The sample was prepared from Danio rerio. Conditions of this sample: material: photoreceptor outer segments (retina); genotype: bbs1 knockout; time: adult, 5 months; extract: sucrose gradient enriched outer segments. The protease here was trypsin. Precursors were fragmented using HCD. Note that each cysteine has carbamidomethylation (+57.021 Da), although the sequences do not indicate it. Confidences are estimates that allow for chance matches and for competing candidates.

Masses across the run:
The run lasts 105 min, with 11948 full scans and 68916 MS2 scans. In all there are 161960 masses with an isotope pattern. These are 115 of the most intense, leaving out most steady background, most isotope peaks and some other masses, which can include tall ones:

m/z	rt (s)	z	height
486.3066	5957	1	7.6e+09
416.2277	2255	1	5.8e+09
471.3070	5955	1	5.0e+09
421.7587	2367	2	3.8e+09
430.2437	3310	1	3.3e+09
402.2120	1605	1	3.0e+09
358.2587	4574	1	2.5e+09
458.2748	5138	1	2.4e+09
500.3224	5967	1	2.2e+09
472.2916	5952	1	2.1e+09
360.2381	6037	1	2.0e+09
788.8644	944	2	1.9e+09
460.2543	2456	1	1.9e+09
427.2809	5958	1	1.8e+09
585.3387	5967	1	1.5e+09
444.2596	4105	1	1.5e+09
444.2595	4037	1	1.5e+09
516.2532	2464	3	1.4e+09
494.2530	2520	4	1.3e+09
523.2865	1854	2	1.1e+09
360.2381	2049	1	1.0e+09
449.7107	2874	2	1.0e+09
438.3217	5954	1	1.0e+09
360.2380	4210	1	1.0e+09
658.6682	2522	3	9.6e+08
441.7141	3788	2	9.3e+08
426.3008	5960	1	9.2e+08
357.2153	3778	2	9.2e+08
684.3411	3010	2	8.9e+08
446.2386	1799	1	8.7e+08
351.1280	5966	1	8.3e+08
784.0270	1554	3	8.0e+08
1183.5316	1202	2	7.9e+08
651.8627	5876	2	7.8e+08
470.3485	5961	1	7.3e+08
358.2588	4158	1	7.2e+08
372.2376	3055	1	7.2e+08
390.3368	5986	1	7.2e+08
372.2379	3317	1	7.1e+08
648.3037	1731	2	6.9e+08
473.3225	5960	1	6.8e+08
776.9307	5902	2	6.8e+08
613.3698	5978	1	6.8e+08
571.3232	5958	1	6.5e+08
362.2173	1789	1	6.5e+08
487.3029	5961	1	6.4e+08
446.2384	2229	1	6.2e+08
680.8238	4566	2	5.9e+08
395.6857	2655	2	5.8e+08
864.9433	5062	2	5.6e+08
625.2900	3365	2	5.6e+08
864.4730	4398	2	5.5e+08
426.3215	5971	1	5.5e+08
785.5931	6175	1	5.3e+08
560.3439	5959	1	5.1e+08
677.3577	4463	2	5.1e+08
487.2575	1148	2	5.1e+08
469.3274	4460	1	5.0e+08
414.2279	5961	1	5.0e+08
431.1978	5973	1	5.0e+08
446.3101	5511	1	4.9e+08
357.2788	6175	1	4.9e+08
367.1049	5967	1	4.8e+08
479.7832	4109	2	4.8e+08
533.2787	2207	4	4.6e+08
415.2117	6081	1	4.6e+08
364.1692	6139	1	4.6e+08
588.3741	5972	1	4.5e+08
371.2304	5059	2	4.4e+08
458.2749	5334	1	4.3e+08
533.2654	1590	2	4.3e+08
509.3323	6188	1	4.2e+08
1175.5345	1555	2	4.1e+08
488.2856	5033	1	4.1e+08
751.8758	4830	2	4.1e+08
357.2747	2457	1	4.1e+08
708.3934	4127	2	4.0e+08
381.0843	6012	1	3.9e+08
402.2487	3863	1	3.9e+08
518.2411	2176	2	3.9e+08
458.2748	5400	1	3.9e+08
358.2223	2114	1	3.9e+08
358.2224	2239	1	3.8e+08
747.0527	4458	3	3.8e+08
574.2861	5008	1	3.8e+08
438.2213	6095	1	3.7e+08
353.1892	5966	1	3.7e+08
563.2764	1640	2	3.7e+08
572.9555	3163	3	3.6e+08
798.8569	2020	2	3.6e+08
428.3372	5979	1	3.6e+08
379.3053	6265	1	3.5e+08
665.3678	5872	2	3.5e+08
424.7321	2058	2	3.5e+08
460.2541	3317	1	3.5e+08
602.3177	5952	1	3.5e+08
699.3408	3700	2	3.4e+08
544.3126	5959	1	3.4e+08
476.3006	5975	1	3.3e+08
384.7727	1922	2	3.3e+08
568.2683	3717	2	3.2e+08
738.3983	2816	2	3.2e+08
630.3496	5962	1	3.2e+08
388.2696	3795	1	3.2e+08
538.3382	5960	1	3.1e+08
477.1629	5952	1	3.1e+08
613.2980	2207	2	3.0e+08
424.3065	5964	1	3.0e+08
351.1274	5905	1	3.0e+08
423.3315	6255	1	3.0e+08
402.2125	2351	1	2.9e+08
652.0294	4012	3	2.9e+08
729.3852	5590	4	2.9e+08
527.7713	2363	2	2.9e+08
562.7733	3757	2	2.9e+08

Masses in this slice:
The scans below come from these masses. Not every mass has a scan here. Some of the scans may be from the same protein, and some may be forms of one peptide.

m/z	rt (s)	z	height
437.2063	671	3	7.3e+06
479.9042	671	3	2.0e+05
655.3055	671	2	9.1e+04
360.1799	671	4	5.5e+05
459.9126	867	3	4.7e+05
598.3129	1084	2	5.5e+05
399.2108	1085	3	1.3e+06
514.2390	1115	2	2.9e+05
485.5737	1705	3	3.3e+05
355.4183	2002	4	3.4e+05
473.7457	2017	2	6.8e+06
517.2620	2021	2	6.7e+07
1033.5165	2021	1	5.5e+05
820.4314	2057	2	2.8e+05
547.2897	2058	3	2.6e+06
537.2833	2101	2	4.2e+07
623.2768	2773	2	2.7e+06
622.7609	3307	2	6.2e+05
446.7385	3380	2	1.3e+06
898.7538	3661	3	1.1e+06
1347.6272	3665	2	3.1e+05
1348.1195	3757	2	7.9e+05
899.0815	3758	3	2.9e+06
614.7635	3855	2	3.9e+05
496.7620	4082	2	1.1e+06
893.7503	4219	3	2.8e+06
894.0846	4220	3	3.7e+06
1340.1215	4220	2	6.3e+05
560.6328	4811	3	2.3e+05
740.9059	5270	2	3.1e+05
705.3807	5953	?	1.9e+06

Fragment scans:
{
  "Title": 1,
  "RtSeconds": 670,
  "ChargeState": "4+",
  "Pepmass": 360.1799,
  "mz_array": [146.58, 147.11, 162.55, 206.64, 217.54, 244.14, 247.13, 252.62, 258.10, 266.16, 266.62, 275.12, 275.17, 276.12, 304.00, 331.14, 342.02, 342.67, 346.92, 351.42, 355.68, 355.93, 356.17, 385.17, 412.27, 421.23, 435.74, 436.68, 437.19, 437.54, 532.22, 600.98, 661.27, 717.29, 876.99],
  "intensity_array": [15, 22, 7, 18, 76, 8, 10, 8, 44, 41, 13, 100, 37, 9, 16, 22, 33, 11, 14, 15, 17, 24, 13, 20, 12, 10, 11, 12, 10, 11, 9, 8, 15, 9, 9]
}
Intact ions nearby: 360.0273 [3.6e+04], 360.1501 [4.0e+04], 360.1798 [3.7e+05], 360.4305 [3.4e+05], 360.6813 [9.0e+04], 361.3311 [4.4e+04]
Labelled peaks:
| m/z | ion |
|---|---|
| 275.12 | b2 |
| 266.16 | int. HK |
| 275.17 | y4++ |
| 355.93 | precursor-NH3++++ |
| 147.11 | y1 |
| 331.14 | b5++ |
| 385.17 | b3-H2O |
| 206.64 | y3++ |
| 355.68 | precursor-H2O++++ |
| 661.27 | b5 |
| 266.62 | b4++ |
| 412.27 | y3 |
| 436.68 | b7-NH3++ |
| 247.13 | a2 |
| 532.22 | b4 |
Candidate: HHQEEIDHHKK
Match confidence: high, 99%
Alternatives: none close
Source protein: ATPase inhibitor B, mitochondrial (atp5if1b, Q1LYB6)

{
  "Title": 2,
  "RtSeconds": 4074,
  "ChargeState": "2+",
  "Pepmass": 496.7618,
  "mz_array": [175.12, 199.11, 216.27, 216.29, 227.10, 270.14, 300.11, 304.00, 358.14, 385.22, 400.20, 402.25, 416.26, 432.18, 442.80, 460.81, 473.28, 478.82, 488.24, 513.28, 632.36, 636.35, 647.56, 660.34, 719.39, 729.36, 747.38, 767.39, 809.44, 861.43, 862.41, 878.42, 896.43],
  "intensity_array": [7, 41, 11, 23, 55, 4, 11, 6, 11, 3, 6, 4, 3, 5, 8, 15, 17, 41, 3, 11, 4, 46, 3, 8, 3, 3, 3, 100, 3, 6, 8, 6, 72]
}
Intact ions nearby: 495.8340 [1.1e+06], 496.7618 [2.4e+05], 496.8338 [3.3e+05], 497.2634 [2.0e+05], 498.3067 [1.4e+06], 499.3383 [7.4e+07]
Labelled peaks: none
Candidate: no reliable match

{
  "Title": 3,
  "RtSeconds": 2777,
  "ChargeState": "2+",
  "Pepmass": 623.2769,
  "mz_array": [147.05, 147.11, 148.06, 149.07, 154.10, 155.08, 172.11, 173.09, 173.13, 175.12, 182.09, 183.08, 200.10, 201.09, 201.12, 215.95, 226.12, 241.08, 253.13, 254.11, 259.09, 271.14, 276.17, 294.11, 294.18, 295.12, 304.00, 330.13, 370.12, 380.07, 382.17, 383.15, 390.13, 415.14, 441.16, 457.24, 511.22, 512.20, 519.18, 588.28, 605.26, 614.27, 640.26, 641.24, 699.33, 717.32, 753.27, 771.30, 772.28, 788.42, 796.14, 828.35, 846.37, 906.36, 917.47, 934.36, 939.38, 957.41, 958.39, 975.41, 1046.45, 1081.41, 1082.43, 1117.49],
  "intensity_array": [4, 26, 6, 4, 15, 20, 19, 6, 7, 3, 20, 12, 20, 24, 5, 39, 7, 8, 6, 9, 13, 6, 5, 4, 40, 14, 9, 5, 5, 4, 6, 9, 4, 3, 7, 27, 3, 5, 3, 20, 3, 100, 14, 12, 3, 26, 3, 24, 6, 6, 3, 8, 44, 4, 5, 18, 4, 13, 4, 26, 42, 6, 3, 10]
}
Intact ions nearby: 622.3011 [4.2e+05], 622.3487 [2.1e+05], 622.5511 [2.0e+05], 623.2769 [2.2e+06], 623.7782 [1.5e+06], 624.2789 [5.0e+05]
Labelled peaks:
| m/z | ion |
|---|---|
| 614.27 | precursor-H2O++ |
| 846.37 | y6 |
| 1046.45 | y8 |
| 294.18 | y2 |
| 457.24 | y3 |
| 147.11 | y1 |
| 717.32 | y5 |
| 975.41 | y7 |
| 771.30 | b7-H2O |
| 201.09 | int. AE |
| 200.10 | b2 |
| 182.09 | b2-H2O |
| 172.11 | a2 |
| 934.36 | b8-H2O |
| 640.26 | b6-H2O |
| 957.41 | y7-H2O |
| 259.09 | int. EE |
| 641.24 | b6-NH3 |
| 183.08 | b2-NH3 |
| 1117.49 | y9 |
| 383.15 | b4-NH3 |
| 254.11 | b3-NH3 |
| 241.08 | int. EE-H2O |
| 828.35 | y6-H2O |
| 253.13 | b3-H2O |
| 173.09 | int. AE-CO |
| 271.14 | b3 |
| 382.17 | b4-H2O |
| 772.28 | b7-NH3 |
| 512.20 | b5-NH3 |
| 276.17 | y2-H2O |
| 330.13 | int. AEE |
| 390.13 | int. EEM |
| 511.22 | b5-H2O |
| 519.18 | int. EEEM |
Candidate: QAAEEEMYFK
Match confidence: high, 99%
Alternatives: none close
Source protein: ATPase inhibitor B, mitochondrial (atp5if1b, Q1LYB6)

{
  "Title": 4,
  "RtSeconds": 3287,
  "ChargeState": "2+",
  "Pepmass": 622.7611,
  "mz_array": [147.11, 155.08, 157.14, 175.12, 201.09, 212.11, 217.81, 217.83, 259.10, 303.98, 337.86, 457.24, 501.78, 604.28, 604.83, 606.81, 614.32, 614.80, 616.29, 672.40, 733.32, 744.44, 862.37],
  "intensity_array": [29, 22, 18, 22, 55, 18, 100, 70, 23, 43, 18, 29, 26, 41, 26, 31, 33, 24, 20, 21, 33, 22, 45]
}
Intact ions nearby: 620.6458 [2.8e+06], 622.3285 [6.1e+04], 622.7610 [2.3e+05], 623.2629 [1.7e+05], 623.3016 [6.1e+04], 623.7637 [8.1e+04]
Labelled peaks:
| m/z | ion |
|---|---|
| 862.37 | y6 |
| 604.28 | y4 |
| 733.32 | y5 |
| 457.24 | y3 |
| 147.11 | y1 |
| 155.08 | a2 |
Candidate: (-17.03)-QAAEEEM(+15.99)YFK
Match confidence: high, 99%
Alternatives: none close
Source protein: ATPase inhibitor B, mitochondrial (atp5if1b, Q1LYB6)

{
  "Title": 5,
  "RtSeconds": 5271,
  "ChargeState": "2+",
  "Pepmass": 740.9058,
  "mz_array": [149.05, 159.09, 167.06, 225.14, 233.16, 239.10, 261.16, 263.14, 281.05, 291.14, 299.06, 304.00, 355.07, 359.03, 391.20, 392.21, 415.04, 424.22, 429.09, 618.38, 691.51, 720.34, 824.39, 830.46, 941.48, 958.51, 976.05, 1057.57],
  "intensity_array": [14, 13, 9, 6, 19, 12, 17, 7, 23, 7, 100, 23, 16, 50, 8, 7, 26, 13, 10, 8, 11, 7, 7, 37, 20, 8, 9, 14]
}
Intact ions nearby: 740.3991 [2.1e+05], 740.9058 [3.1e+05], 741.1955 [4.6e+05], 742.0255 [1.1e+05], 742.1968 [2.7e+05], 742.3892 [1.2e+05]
Labelled peaks:
| m/z | ion |
|---|---|
| 830.46 | y8 |
| 941.48 | y9-NH3 |
| 233.16 | a2 |
| 261.16 | b2 |
| 1057.57 | y10 |
| 424.22 | b3 |
| 618.38 | y6 |
| 958.51 | y9 |
| 391.20 | int. YVQ |
| 392.21 | y4 |
Candidate: LFYVQPDLLSGTK
Match confidence: high, 99%
Alternatives: none close
Source protein: Leukocyte cell-derived chemotaxin-2 (lect2.2, E7F1W2)

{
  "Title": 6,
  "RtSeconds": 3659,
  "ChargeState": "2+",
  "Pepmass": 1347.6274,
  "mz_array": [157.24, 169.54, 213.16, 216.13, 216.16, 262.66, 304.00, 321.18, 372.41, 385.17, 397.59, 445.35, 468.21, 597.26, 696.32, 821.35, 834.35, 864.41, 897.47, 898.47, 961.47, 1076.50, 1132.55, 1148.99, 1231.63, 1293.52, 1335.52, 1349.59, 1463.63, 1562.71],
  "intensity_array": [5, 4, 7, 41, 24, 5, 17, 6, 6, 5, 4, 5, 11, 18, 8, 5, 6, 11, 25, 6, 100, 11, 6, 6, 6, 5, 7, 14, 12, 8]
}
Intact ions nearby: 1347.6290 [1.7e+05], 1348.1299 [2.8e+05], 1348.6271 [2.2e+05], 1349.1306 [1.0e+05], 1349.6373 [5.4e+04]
Labelled peaks:
| m/z | ion |
|---|---|
| 961.47 | y9 |
| 216.13 | y2-H2O |
| 897.47 | y9-CH4SO |
| 597.26 | y5 |
| 1349.59 | y13 |
| 1463.63 | y14 |
| 468.21 | y4 |
| 864.41 | y8 |
| 1076.50 | y10 |
| 696.32 | y6 |
| 1562.71 | y15 |
| 213.16 | b2 |
| 1132.55 | b11 |
| 321.18 | y3 |
| 1231.63 | b12 |
Candidate: VLVSGPATDYEVNGTDDPPAVEM(+15.99)SSK
Match confidence: fairly high, 90%
Alternatives: none close
Source protein: Aquaporin 1a (aqp1a.1, Q6NZ72)

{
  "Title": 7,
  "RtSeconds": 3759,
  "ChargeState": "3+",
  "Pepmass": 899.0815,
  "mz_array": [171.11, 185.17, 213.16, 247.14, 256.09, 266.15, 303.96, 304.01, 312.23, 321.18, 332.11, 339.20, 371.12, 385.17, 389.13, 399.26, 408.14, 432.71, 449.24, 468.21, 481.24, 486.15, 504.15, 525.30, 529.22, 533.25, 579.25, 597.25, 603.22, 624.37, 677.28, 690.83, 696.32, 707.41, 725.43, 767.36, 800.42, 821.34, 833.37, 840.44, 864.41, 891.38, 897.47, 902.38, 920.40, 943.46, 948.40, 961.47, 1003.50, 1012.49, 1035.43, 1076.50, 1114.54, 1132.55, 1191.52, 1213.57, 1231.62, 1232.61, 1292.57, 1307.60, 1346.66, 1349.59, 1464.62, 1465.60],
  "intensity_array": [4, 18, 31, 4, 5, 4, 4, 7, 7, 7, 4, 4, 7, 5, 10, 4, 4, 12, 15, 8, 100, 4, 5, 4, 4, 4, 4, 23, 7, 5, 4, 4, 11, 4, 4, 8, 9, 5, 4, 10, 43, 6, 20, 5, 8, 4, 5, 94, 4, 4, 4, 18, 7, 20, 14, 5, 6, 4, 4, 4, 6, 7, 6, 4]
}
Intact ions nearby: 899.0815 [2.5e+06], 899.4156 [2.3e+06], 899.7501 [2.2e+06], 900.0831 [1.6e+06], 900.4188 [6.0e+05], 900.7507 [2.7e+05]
Against scan 6, this peptide measures about 0.98 Da heavier. Recurring here: that scan's y3, y4, y5, y6, y8, y9, y10 and y13. Shifted by that mass: scan 6's y14 to 1464.62.
Labelled peaks:
| m/z | ion |
|---|---|
| 481.24 | y9++ |
| 961.47 | y9 |
| 864.41 | y8 |
| 213.16 | b2 |
| 597.25 | y5 |
| 1132.55 | b11 |
| 897.47 | y9-CH4SO |
| 185.17 | a2 |
| 1076.50 | y10 |
| 449.24 | y9-CH4SO++ |
| 1191.52 | y11 |
| 432.71 | y8++ |
| 696.32 | y6 |
| 389.13 | int. N(+0.98)GTD |
| 800.42 | y8-CH4SO |
| 468.21 | y4 |
| 767.36 | y7 |
| 1349.59 | y13 |
| 312.23 | b3 |
| 1114.54 | b11-H2O |
| 321.18 | y3 |
| 1231.62 | b12 |
| 1464.62 | y14 |
| 385.17 | int. PATD |
| 624.37 | b7 |
| 399.26 | b4 |
| 677.28 | int. PATDYE |
| 1003.50 | b10 |
| 171.11 | int. AV |
| 266.15 | int. PPA |
| 707.41 | b8-H2O |
| 533.25 | y5-CH4SO |
| 943.46 | y9-H2O |
| 408.14 | int. DYE |
| 1292.57 | y12 |
| 332.11 | int. TDD |
| 1012.49 | y10-CH4SO |
| 579.25 | y5-H2O |
Candidate: VLVSGPATDYEVN(+0.98)GTDDPPAVEM(+15.99)SSK
Match confidence: fairly high, 90%
Alternatives: none close
Source protein: Aquaporin 1a (aqp1a.1, Q6NZ72)

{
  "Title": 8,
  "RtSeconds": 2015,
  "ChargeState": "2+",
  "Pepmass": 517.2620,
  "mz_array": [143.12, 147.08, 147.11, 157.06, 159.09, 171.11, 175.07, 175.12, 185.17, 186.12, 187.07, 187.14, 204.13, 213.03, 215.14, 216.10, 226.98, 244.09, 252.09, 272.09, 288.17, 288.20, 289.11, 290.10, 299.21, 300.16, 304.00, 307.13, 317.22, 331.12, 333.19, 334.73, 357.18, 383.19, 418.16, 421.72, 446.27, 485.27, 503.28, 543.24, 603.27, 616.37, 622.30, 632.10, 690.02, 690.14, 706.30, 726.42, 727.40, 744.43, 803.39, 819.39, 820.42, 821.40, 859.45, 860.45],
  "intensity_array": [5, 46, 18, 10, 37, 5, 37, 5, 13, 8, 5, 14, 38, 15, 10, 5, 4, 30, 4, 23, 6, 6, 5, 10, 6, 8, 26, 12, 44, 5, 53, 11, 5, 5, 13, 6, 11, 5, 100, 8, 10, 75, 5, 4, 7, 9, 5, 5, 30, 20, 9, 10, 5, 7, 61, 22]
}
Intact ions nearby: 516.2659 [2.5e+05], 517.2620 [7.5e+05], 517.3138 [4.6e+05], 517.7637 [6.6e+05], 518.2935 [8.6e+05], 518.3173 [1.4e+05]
Labelled peaks:
| m/z | ion |
|---|---|
| 503.28 | y5 |
| 616.37 | y6 |
| 859.45 | y8 |
| 147.08 | a2 |
| 317.22 | y3 |
| 204.13 | y2 |
| 175.07 | b2 |
| 244.09 | int. DQ |
| 727.40 | y7-NH3 |
| 272.09 | b3-H2O |
| 744.43 | y7 |
| 147.11 | y1 |
| 418.16 | b4 |
| 157.06 | b2-H2O |
| 290.10 | b3 |
| 300.16 | int. LGE |
| 186.12 | y2-H2O |
| 421.72 | y8-NH3++ |
| 299.21 | y3-H2O |
| 331.12 | int. SDQ |
| 726.42 | y7-H2O |
| 485.27 | y5-H2O |
| 357.18 | int. DQL |
| 216.10 | int. DQ-CO |
| 143.12 | int. LG-CO |
| 187.07 | int. GE |
| 171.11 | int. LG |
Candidate: SSDQLGELGK
Match confidence: high, 99%
Alternatives: none close
Source protein: ATPase inhibitor B, mitochondrial (atp5if1b, Q1LYB6)

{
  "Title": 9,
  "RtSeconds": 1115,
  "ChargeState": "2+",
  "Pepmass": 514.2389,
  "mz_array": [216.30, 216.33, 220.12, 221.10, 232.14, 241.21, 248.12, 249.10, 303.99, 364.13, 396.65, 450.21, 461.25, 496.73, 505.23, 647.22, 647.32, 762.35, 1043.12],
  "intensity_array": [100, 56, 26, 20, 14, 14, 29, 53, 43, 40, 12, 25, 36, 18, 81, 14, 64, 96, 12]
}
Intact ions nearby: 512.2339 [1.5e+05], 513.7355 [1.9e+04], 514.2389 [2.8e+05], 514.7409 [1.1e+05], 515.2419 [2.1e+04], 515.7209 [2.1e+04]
Labelled peaks:
| m/z | ion |
|---|---|
| 762.35 | y6 |
| 505.23 | precursor-H2O++ |
| 647.32 | y5 |
| 249.10 | b2-NH3 |
| 364.13 | b3-NH3 |
| 461.25 | y4 |
| 248.12 | b2-H2O |
| 450.21 | y7++ |
| 232.14 | y2 |
Candidate: QHDWTQGR
Match confidence: high, 99%
Alternatives: none close
Source protein: Large ribosomal subunit protein uL22 (rpl17, Q7T1K0)

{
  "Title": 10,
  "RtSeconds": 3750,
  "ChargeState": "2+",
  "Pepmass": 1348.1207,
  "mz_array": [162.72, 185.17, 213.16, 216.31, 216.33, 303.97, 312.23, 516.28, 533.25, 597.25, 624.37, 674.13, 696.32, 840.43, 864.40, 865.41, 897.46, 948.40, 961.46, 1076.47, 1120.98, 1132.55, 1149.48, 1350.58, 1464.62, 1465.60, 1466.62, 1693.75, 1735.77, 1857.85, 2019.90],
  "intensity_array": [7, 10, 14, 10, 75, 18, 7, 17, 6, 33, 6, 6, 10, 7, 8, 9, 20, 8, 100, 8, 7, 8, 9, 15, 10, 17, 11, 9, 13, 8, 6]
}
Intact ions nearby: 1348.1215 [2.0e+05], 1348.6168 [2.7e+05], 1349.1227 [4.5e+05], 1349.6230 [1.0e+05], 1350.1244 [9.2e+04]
The same neutral mass as scan 7, in a different charge state and at about the same time. Recurring here: scan 7's b3, b7, b11, y5, y6, y8, y9 and y14.
Labelled peaks:
| m/z | ion |
|---|---|
| 961.46 | y9 |
| 597.25 | y5 |
| 897.46 | y9-CH4SO |
| 213.16 | b2 |
| 1464.62 | y14 |
| 696.32 | y6 |
| 185.17 | a2 |
| 865.41 | y8 M+1 |
| 864.40 | y8 |
| 1132.55 | b11 |
| 840.43 | b9 |
| 312.23 | b3 |
| 533.25 | y5-CH4SO |
| 624.37 | b7 |
Candidate: VLVSGPATDYEVN(+0.98)GTDDPPAVEM(+15.99)SSK
Match confidence: fairly high, 90%
Alternatives: none close
Source protein: Aquaporin 1a (aqp1a.1, Q6NZ72)

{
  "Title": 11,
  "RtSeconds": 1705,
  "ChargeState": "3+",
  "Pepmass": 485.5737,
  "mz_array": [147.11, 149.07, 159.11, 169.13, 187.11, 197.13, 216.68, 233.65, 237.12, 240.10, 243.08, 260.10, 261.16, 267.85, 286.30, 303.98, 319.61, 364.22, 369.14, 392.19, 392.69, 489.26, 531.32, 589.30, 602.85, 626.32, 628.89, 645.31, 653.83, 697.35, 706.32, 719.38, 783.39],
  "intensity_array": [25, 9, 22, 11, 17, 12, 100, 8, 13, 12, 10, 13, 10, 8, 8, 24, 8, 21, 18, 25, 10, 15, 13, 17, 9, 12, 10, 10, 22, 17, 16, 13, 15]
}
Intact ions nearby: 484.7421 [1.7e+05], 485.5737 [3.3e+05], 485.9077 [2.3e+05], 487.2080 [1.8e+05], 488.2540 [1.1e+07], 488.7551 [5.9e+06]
Labelled peaks:
| m/z | ion |
|---|---|
| 147.11 | y1 |
| 653.83 | y11-NH3++ |
| 589.30 | y10-H2O++ |
| 697.35 | y6 |
| 489.26 | y4 |
| 260.10 | b2 |
| 626.32 | y5 |
| 261.16 | y2 |
| 243.08 | b2-NH3 |
Candidate: MQEQLQAHDLNK
Match confidence: high, 99%
Alternatives: none close
Source protein: EH domain-containing protein 3 isoform X1 (ehd3, A0AB32TCE9)

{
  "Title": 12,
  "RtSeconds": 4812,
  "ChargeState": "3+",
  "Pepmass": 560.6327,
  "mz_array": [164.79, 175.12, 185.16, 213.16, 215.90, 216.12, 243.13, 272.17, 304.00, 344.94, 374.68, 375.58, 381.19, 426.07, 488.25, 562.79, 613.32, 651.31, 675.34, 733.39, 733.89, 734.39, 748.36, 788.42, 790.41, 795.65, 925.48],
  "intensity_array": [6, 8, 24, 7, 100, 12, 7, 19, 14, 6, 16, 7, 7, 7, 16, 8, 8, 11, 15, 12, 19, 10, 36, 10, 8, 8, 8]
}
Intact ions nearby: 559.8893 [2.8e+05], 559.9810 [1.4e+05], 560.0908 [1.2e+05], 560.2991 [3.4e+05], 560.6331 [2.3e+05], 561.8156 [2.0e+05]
Labelled peaks:
| m/z | ion |
|---|---|
| 748.36 | y6 |
| 272.17 | y2 |
| 374.68 | y6++ |
| 488.25 | y4 |
| 651.31 | y5 |
| 175.12 | y1 |
Candidate: GTLQLIYAAPYSEPR at M+1
Match confidence: fairly high, 90%
Alternatives: none close
Source protein: V-set domain-containing T-cell activation inhibitor 1-like (LOC797620, A0A8M1PZ69)

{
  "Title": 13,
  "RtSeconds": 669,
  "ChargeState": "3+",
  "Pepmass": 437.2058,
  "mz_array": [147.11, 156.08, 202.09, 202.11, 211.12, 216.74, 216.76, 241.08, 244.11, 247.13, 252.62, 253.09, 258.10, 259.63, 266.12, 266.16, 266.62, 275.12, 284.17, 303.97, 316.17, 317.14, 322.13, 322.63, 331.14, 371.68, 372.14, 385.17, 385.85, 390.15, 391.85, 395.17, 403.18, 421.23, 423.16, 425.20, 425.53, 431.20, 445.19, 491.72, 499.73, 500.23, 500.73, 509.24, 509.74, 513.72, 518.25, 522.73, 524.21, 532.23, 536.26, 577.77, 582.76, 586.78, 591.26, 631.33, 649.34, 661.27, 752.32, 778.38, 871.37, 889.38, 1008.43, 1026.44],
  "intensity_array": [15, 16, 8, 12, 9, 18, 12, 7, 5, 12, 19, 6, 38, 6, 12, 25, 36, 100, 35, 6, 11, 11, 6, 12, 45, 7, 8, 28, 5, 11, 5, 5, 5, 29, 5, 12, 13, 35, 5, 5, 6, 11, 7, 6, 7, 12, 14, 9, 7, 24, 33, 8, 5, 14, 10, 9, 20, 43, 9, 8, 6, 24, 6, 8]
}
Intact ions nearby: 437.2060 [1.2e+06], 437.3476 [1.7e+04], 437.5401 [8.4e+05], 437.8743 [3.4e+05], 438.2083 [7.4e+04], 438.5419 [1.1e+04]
Compared with scan 1, this peptide measures about 128.09 Da lighter. The peaks in common include that scan's b2, b4, b4++, b5, b5++ and y1. Moved by the same mass, divided by the ion's charge: that scan's y3 to 284.17 (y2 here), y4++ to 211.12 (y3++ here).
Labelled peaks:
| m/z | ion |
|---|---|
| 275.12 | b2 |
| 331.14 | b5++ |
| 661.27 | b5 |
| 266.62 | b4++ |
| 284.17 | y2 |
| 431.20 | precursor-H2O+++ |
| 536.26 | y4 |
| 421.23 | y3 |
| 385.17 | b3-H2O |
| 266.16 | y2-H2O |
| 889.38 | b7 |
| 532.23 | b4 |
| 649.34 | y5 |
| 147.11 | y1 |
| 518.25 | y8++ |
| 586.78 | y9++ |
| 322.63 | b5-NH3++ |
| 247.13 | a2 |
| 266.12 | int. HQ |
| 513.72 | b8++ |
| 500.23 | int. QEEI |
| 390.15 | int. DHH |
| 316.17 | y5-H2O++ |
| 631.33 | y5-H2O |
| 211.12 | y3++ |
| 202.09 | b3++ |
| 577.77 | y9-H2O++ |
| 778.38 | y6 |
| 1026.44 | b8 |
| 524.21 | int. HQEE |
| 509.74 | y8-NH3++ |
| 871.37 | b7-H2O |
| 253.09 | int. DH |
| 259.63 | y4-H2O++ |
| 1008.43 | b8-H2O |
| 509.24 | y8-H2O++ |
| 322.13 | b5-H2O++ |
| 395.17 | int. HQE |
| 445.19 | b7++ |
Candidate: HHQEEIDHHK
Match confidence: high, 99%
Alternatives: none close
Source protein: ATPase inhibitor B, mitochondrial (atp5if1b, Q1LYB6)

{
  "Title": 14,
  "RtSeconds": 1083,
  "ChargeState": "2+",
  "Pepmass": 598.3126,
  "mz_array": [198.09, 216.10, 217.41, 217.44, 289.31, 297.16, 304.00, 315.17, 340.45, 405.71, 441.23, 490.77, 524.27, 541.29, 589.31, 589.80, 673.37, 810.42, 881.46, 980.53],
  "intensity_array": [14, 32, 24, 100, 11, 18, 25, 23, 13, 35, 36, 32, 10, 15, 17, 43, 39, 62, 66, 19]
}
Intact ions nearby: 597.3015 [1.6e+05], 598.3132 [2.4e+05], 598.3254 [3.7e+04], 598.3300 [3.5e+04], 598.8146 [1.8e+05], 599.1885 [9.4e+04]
Labelled peaks:
| m/z | ion |
|---|---|
| 881.46 | y7 |
| 810.42 | y6 |
| 589.80 | precursor-NH3++ |
| 673.37 | y5 |
| 441.23 | y7++ |
| 405.71 | y6++ |
| 490.77 | y8++ |
| 216.10 | b2 |
| 315.17 | b3 |
| 980.53 | y8 |
| 297.16 | b3-H2O |
| 589.31 | precursor-H2O++ |
| 541.29 | y9++ |
| 198.09 | b2-H2O |
Candidate: NTVAHQELQR
Match confidence: high, 99%
Alternatives: none close
Source protein: V-set domain-containing T-cell activation inhibitor 1-like (LOC797620, A0A8M1PZ69)

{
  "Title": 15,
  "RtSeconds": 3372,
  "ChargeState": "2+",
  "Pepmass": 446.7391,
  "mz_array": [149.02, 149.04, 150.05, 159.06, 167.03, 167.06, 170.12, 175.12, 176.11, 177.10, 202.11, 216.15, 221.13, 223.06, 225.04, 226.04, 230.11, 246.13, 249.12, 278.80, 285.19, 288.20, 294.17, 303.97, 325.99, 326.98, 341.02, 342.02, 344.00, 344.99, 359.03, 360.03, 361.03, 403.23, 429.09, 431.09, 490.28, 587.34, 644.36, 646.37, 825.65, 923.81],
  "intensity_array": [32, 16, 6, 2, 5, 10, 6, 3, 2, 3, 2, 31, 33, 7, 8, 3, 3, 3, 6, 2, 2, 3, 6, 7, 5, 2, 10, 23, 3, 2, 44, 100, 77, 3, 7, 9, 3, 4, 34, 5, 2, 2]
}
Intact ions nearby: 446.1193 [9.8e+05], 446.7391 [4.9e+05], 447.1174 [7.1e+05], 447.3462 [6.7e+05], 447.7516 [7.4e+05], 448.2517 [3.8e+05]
Labelled peaks:
| m/z | ion |
|---|---|
| 644.36 | y6 |
| 221.13 | a2 |
| 249.12 | b2 |
| 294.17 | y5++ |
| 587.34 | y5 |
| 175.12 | y1 |
| 288.20 | y2 |
| 490.28 | y4 |
Candidate: TFGPAMIR
Match confidence: high, 99%
Alternatives: none close
Source protein: Aquaporin 1a (aqp1a.1, Q6NZ72)

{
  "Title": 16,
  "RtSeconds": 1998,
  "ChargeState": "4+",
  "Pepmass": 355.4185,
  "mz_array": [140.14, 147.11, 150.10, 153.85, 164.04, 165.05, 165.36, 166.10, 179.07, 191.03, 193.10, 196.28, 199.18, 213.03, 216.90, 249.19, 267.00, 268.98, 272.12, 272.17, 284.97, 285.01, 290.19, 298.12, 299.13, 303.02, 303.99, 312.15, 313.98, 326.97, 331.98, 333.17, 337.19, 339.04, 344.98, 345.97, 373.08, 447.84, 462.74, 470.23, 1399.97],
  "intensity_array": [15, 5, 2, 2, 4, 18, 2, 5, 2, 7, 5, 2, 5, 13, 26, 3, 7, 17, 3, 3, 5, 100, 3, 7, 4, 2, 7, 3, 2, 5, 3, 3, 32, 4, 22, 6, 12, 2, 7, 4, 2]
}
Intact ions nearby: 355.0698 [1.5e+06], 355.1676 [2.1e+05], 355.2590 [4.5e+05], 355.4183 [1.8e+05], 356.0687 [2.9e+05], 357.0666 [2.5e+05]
Labelled peaks:
| m/z | ion |
|---|---|
| 462.74 | y8++ |
| 147.11 | y1 |
| 470.23 | y4 |
| 333.17 | y3 |
Candidate: GDTGYGFHLHGEK at M+1
Match confidence: medium, 75%
Alternatives: none close
Source protein: Na(+)/H(+) exchange regulatory cofactor NHE-RF (nherf1a, Q7ZVX1), if the peptide is right

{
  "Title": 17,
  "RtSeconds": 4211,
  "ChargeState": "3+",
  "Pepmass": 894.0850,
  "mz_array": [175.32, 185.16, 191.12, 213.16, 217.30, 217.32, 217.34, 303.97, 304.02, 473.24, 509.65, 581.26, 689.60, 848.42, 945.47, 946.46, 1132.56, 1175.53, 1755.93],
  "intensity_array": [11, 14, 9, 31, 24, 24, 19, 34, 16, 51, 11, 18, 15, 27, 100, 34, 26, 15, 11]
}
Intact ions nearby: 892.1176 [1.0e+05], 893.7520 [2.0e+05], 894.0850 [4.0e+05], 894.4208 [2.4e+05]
Labelled peaks:
| m/z | ion |
|---|---|
| 945.47 | y9 |
| 473.24 | y9++ |
| 213.16 | b2 |
| 848.42 | y8 |
| 1132.56 | b11 |
| 581.26 | y5 |
| 1175.53 | y11 |
| 185.16 | a2 |
Candidate: VLVSGPATDYEVN(+0.98)GTDDPPAVEMSSK at M+1
Match confidence: low, 60%
Alternatives: none close
Source protein: Aquaporin 1a (aqp1a.1, Q6NZ72), if the peptide is right

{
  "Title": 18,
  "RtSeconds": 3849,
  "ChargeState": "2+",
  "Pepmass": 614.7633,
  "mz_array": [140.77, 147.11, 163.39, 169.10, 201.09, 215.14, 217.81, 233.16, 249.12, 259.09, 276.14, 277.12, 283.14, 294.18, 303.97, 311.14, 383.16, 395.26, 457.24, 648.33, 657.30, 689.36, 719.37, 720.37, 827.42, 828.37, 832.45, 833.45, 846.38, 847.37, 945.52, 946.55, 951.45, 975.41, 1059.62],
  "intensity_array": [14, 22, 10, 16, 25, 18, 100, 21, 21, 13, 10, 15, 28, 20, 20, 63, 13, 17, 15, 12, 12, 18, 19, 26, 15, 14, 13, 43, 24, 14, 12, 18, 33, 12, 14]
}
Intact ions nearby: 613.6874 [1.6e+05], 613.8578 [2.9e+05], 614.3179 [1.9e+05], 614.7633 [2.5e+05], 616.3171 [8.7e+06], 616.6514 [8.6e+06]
Compared with scan 3, this peptide measures about 17.03 Da lighter. Shared peaks include scan 3's y1, y2, y3 and y7.
Labelled peaks:
| m/z | ion |
|---|---|
| 147.11 | y1 |
| 294.18 | y2 |
| 457.24 | y3 |
| 383.16 | b4 |
| 975.41 | y7 |
Candidate: (-17.03)-QAAEEEMYFK
Match confidence: high, 99%
Alternatives: none close
Source protein: ATPase inhibitor B, mitochondrial (atp5if1b, Q1LYB6)
Likely interfering peptide: APILIATDVASR, 2+, precursor 613.86. Ions: b2 169.10, b4 395.26, y6 648.33, y7 719.37, y8 832.45

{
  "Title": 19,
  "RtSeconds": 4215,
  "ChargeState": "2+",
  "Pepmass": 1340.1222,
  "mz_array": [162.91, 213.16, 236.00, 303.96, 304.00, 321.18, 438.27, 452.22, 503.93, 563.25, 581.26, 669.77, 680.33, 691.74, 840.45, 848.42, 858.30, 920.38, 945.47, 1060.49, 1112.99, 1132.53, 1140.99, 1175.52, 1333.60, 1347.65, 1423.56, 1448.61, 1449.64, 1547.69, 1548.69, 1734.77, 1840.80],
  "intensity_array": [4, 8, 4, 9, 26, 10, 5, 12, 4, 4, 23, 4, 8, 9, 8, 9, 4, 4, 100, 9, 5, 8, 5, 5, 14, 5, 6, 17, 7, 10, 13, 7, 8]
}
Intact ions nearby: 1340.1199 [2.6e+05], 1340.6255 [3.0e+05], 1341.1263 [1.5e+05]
Relative to scan 7, the neutral mass is about 15.99 Da lighter. Recurring here: that scan's b2, b11 and y3. Shifted by that mass: that scan's y4 to 452.22, y5 to 581.26, y6 to 680.33, y8 to 848.42, y9 to 945.47.
Labelled peaks:
| m/z | ion |
|---|---|
| 945.47 | y9 |
| 581.26 | y5 |
| 1448.61 | y14 |
| 1333.60 | y13 |
| 1548.69 | y15 M+1 |
| 452.22 | y4 |
| 321.18 | y3 |
| 1547.69 | y15 |
| 1060.49 | y10 |
| 848.42 | y8 |
| 1132.53 | b11 |
| 840.45 | b9 |
| 680.33 | y6 |
| 213.16 | b2 |
| 1734.77 | b17 |
| 1175.52 | y11 |
| 438.27 | b5-H2O |
| 1140.99 | y22++ |
| 920.38 | y17++ |
| 563.25 | y5-H2O |
Candidate: VLVSGPATDYEVN(+0.98)GTDDPPAVEMSSK
Match confidence: high, 99%
Alternatives: none close
Source protein: Aquaporin 1a (aqp1a.1, Q6NZ72)

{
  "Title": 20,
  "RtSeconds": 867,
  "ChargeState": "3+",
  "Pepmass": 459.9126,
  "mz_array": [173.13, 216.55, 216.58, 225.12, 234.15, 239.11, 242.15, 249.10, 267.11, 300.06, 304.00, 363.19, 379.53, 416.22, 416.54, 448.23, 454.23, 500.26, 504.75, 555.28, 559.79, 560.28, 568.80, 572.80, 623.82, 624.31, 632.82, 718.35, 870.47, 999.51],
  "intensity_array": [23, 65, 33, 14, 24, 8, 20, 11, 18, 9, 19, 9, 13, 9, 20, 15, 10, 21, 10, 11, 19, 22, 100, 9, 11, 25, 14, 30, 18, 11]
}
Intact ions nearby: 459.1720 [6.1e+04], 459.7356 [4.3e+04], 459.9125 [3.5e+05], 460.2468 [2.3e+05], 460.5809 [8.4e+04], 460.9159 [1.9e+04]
Labelled peaks:
| m/z | ion |
|---|---|
| 568.80 | y9++ |
| 624.31 | y10-NH3++ |
| 234.15 | y2 |
| 560.28 | y9-NH3++ |
| 500.26 | y8++ |
| 242.15 | b2 |
| 559.79 | y9-H2O++ |
| 870.47 | y7 |
| 267.11 | int. HE |
| 225.12 | b2-NH3 |
| 632.82 | y10++ |
| 379.53 | y9+++ |
| 999.51 | y8 |
| 623.82 | y10-H2O++ |
| 249.10 | int. HE-H2O |
| 454.23 | precursor-NH3+++ |
| 572.80 | b9++ |
| 363.19 | y3 |
| 239.11 | int. HE-CO |
Candidate: LQHEITRHESK
Match confidence: high, 99%
Alternatives: none close
Source protein: ATPase inhibitor B, mitochondrial (atp5if1b, Q1LYB6)

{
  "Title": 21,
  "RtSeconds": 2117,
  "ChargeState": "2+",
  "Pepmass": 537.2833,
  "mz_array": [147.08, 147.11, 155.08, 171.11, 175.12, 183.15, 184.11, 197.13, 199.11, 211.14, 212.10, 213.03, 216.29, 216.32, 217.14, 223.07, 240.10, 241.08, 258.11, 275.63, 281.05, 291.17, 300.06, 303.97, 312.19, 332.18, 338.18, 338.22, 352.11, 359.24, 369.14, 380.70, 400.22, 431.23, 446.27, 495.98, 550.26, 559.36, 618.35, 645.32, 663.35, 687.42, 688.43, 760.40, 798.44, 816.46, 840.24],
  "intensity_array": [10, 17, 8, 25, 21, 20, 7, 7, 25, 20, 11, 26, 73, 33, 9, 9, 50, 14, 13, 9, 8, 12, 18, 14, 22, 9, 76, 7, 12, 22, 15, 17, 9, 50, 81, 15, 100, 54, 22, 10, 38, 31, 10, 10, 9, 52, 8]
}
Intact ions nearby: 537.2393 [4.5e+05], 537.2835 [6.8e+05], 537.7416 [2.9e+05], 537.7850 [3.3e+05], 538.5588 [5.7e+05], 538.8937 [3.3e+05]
Labelled peaks:
| m/z | ion |
|---|---|
| 446.27 | y4 |
| 559.36 | y5 |
| 816.46 | y7 |
| 240.10 | b2-H2O |
| 687.42 | y6 |
| 359.24 | y3 |
| 175.12 | y1 |
| 369.14 | b3-H2O |
| 241.08 | b2-NH3 |
| 258.11 | b2 |
| 400.22 | y7-NH3++ |
| 798.44 | y7-H2O |
Candidate: EQEQLSALR
Match confidence: high, 99%
Alternatives: none close
Source protein: ATPase inhibitor B, mitochondrial (atp5if1b, Q1LYB6)

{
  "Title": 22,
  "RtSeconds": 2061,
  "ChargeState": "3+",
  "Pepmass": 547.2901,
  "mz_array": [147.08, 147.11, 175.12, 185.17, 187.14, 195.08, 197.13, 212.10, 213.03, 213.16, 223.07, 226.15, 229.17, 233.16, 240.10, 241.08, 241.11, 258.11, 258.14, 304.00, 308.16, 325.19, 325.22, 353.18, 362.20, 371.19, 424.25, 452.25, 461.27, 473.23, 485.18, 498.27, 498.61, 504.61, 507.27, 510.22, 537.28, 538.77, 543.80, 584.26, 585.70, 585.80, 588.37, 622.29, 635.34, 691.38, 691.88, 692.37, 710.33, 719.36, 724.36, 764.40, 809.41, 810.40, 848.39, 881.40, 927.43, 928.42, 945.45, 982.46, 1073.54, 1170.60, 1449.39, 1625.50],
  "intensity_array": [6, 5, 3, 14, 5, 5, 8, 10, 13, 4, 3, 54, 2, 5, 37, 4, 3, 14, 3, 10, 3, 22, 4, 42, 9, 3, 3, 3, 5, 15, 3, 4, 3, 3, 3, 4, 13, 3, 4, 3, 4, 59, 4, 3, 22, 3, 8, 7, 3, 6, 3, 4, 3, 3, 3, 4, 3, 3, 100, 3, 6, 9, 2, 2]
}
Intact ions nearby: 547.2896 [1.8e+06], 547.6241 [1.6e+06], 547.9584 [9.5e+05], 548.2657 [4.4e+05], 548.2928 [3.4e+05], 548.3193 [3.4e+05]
Labelled peaks:
| m/z | ion |
|---|---|
| 945.45 | y8 |
| 585.80 | y10++ |
| 226.15 | int. PK |
| 353.18 | b3-H2O |
| 240.10 | b2-H2O |
| 635.34 | y11++ |
| 473.23 | y8++ |
| 185.17 | int. IV-CO |
| 258.11 | b2 |
| 537.28 | y9++ |
| 1170.60 | y10 |
| 362.20 | y3 |
| 691.88 | y12++ |
| 197.13 | int. VP |
| 719.36 | y6 |
| 1073.54 | y9 |
| 147.11 | y1 |
| 461.27 | y4 |
| 241.08 | b2-NH3 |
| 325.22 | int. VPK |
| 213.16 | int. IV |
| 371.19 | b3 |
| 928.42 | y8-NH3 |
| 710.33 | int. PKPEEE |
| 452.25 | b4-H2O |
| 584.26 | int. PEEEV |
| 485.18 | int. PEEE |
| 258.14 | y2-NH3 |
Candidate: EQIVPKPEEEVSQK
Match confidence: high, 99%
Alternatives: none close
Source protein: Large ribosomal subunit protein uL22 (rpl17, Q7T1K0)

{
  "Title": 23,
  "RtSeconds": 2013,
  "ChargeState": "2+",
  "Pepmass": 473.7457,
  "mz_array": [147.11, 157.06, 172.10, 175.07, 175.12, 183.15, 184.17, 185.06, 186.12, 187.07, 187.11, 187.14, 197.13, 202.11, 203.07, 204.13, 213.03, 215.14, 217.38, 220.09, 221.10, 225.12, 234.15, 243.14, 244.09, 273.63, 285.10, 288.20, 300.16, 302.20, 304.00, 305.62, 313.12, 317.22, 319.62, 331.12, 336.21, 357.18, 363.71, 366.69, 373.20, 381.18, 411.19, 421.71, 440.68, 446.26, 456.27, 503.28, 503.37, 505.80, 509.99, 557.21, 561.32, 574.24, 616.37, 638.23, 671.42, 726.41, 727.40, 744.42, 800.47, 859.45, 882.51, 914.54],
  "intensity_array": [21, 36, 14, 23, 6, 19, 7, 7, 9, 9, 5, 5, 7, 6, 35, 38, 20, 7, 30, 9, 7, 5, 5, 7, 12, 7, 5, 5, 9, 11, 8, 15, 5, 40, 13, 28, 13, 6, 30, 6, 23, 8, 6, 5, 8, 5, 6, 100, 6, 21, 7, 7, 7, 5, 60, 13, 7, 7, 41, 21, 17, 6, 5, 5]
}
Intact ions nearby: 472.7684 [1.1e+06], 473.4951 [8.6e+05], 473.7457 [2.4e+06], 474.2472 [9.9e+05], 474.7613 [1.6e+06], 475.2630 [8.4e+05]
Against scan 8, this peptide measures about 87.03 Da lighter. Recurring here: that scan's y1, y2, y3, y5, y6, y7 and y8. Moved by the same mass: that scan's b3 to 203.07 (b2 here), b4 to 331.12 (b3 here).
Labelled peaks:
| m/z | ion |
|---|---|
| 503.28 | y5 |
| 616.37 | y6 |
| 727.40 | y7-NH3 |
| 317.22 | y3 |
| 204.13 | y2 |
| 203.07 | b2 |
| 363.71 | y7-H2O++ |
| 331.12 | b3 |
| 175.07 | a2 |
| 147.11 | y1 |
| 744.42 | y7 |
| 244.09 | int. DQ |
| 186.12 | y2-H2O |
| 187.07 | int. GE |
| 300.16 | int. LGE |
| 726.41 | y7-H2O |
| 215.14 | int. EL-CO |
| 185.06 | b2-H2O |
| 243.14 | int. EL |
| 859.45 | y8 |
| 446.26 | y4 |
| 225.12 | int. EL-H2O |
| 421.71 | y8-NH3++ |
| 187.11 | y2-NH3 |
| 313.12 | b3-H2O |
Candidate: SDQLGELGK
Match confidence: high, 99%
Alternatives: none close
Source protein: ATPase inhibitor B, mitochondrial (atp5if1b, Q1LYB6)

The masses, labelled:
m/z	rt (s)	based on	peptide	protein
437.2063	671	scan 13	HHQEEIDHHK	atp5if1b
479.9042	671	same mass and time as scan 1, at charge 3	HHQEEIDHHKK	atp5if1b
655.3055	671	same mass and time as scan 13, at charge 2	HHQEEIDHHK	atp5if1b
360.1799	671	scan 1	HHQEEIDHHKK	atp5if1b
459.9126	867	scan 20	LQHEITRHESK	atp5if1b
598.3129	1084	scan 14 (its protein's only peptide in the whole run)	NTVAHQELQR	V-set domain-containing T-cell activation inhibitor 1-like (A0A8M1PZ69) (rests on one peptide)
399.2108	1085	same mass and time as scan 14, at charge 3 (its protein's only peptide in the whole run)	NTVAHQELQR	V-set domain-containing T-cell activation inhibitor 1-like (A0A8M1PZ69) (rests on one peptide)
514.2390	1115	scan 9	QHDWTQGR	rpl17
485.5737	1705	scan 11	MQEQLQAHDLNK	ehd3
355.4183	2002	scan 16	GDTGYGFHLHGEK at M+1 (uncertain)	nherf1a, if the peptide is right
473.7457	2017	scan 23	SDQLGELGK	atp5if1b
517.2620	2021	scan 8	SSDQLGELGK	atp5if1b
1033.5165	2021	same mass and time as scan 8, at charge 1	SSDQLGELGK	atp5if1b
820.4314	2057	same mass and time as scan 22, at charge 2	EQIVPKPEEEVSQK	rpl17
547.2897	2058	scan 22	EQIVPKPEEEVSQK	rpl17
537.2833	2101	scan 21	EQEQLSALR	atp5if1b
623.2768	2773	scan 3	QAAEEEMYFK	atp5if1b
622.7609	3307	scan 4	(-17.03)-QAAEEEM(+15.99)YFK	atp5if1b
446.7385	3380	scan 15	TFGPAMIR	aqp1a.1
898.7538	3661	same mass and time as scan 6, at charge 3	VLVSGPATDYEVNGTDDPPAVEM(+15.99)SSK	aqp1a.1
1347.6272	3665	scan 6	VLVSGPATDYEVNGTDDPPAVEM(+15.99)SSK	aqp1a.1
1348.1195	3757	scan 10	VLVSGPATDYEVN(+0.98)GTDDPPAVEM(+15.99)SSK	aqp1a.1
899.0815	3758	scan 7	VLVSGPATDYEVN(+0.98)GTDDPPAVEM(+15.99)SSK	aqp1a.1
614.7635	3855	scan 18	(-17.03)-QAAEEEMYFK	atp5if1b
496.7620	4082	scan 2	unknown	-
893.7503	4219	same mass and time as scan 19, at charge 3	VLVSGPATDYEVN(+0.98)GTDDPPAVEMSSK	aqp1a.1
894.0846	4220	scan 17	VLVSGPATDYEVN(+0.98)GTDDPPAVEMSSK at M+1 (uncertain)	aqp1a.1, if the peptide is right
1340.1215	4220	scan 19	VLVSGPATDYEVN(+0.98)GTDDPPAVEMSSK	aqp1a.1
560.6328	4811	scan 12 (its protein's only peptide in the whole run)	GTLQLIYAAPYSEPR at M+1	V-set domain-containing T-cell activation inhibitor 1-like (A0A8M1PZ69) (rests on one peptide)
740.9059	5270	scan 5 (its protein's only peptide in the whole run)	LFYVQPDLLSGTK	lect2.2 (rests on one peptide)
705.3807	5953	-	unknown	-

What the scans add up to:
- Scans 1, 3, 4, 8, 13, 18, 20, 21 and 23: 7 peptides of ATPase inhibitor B, mitochondrial (atp5if1b, Q1LYB6). These scans cover residues 20-29, 52-61, 64-72, 74-84 and 89-99 of its 107 residues.
- Scans 6, 7, 10, 15 and 19: 2 peptides of Aquaporin 1a (aqp1a.1, Q6NZ72). These scans cover residues 187-194 and 235-260 of its 260 residues. Scan 17 may belong here too.
- Scans 9 and 22: 2 peptides of Large ribosomal subunit protein uL22 (rpl17, Q7T1K0). These scans cover residues 75-82 and 154-167 of its 184 residues.
- Scans 12 and 14: 2 peptides of V-set domain-containing T-cell activation inhibitor 1-like (LOC797620, A0A8M1PZ69). These scans cover residues 123-137 and 207-216 of its 268 residues.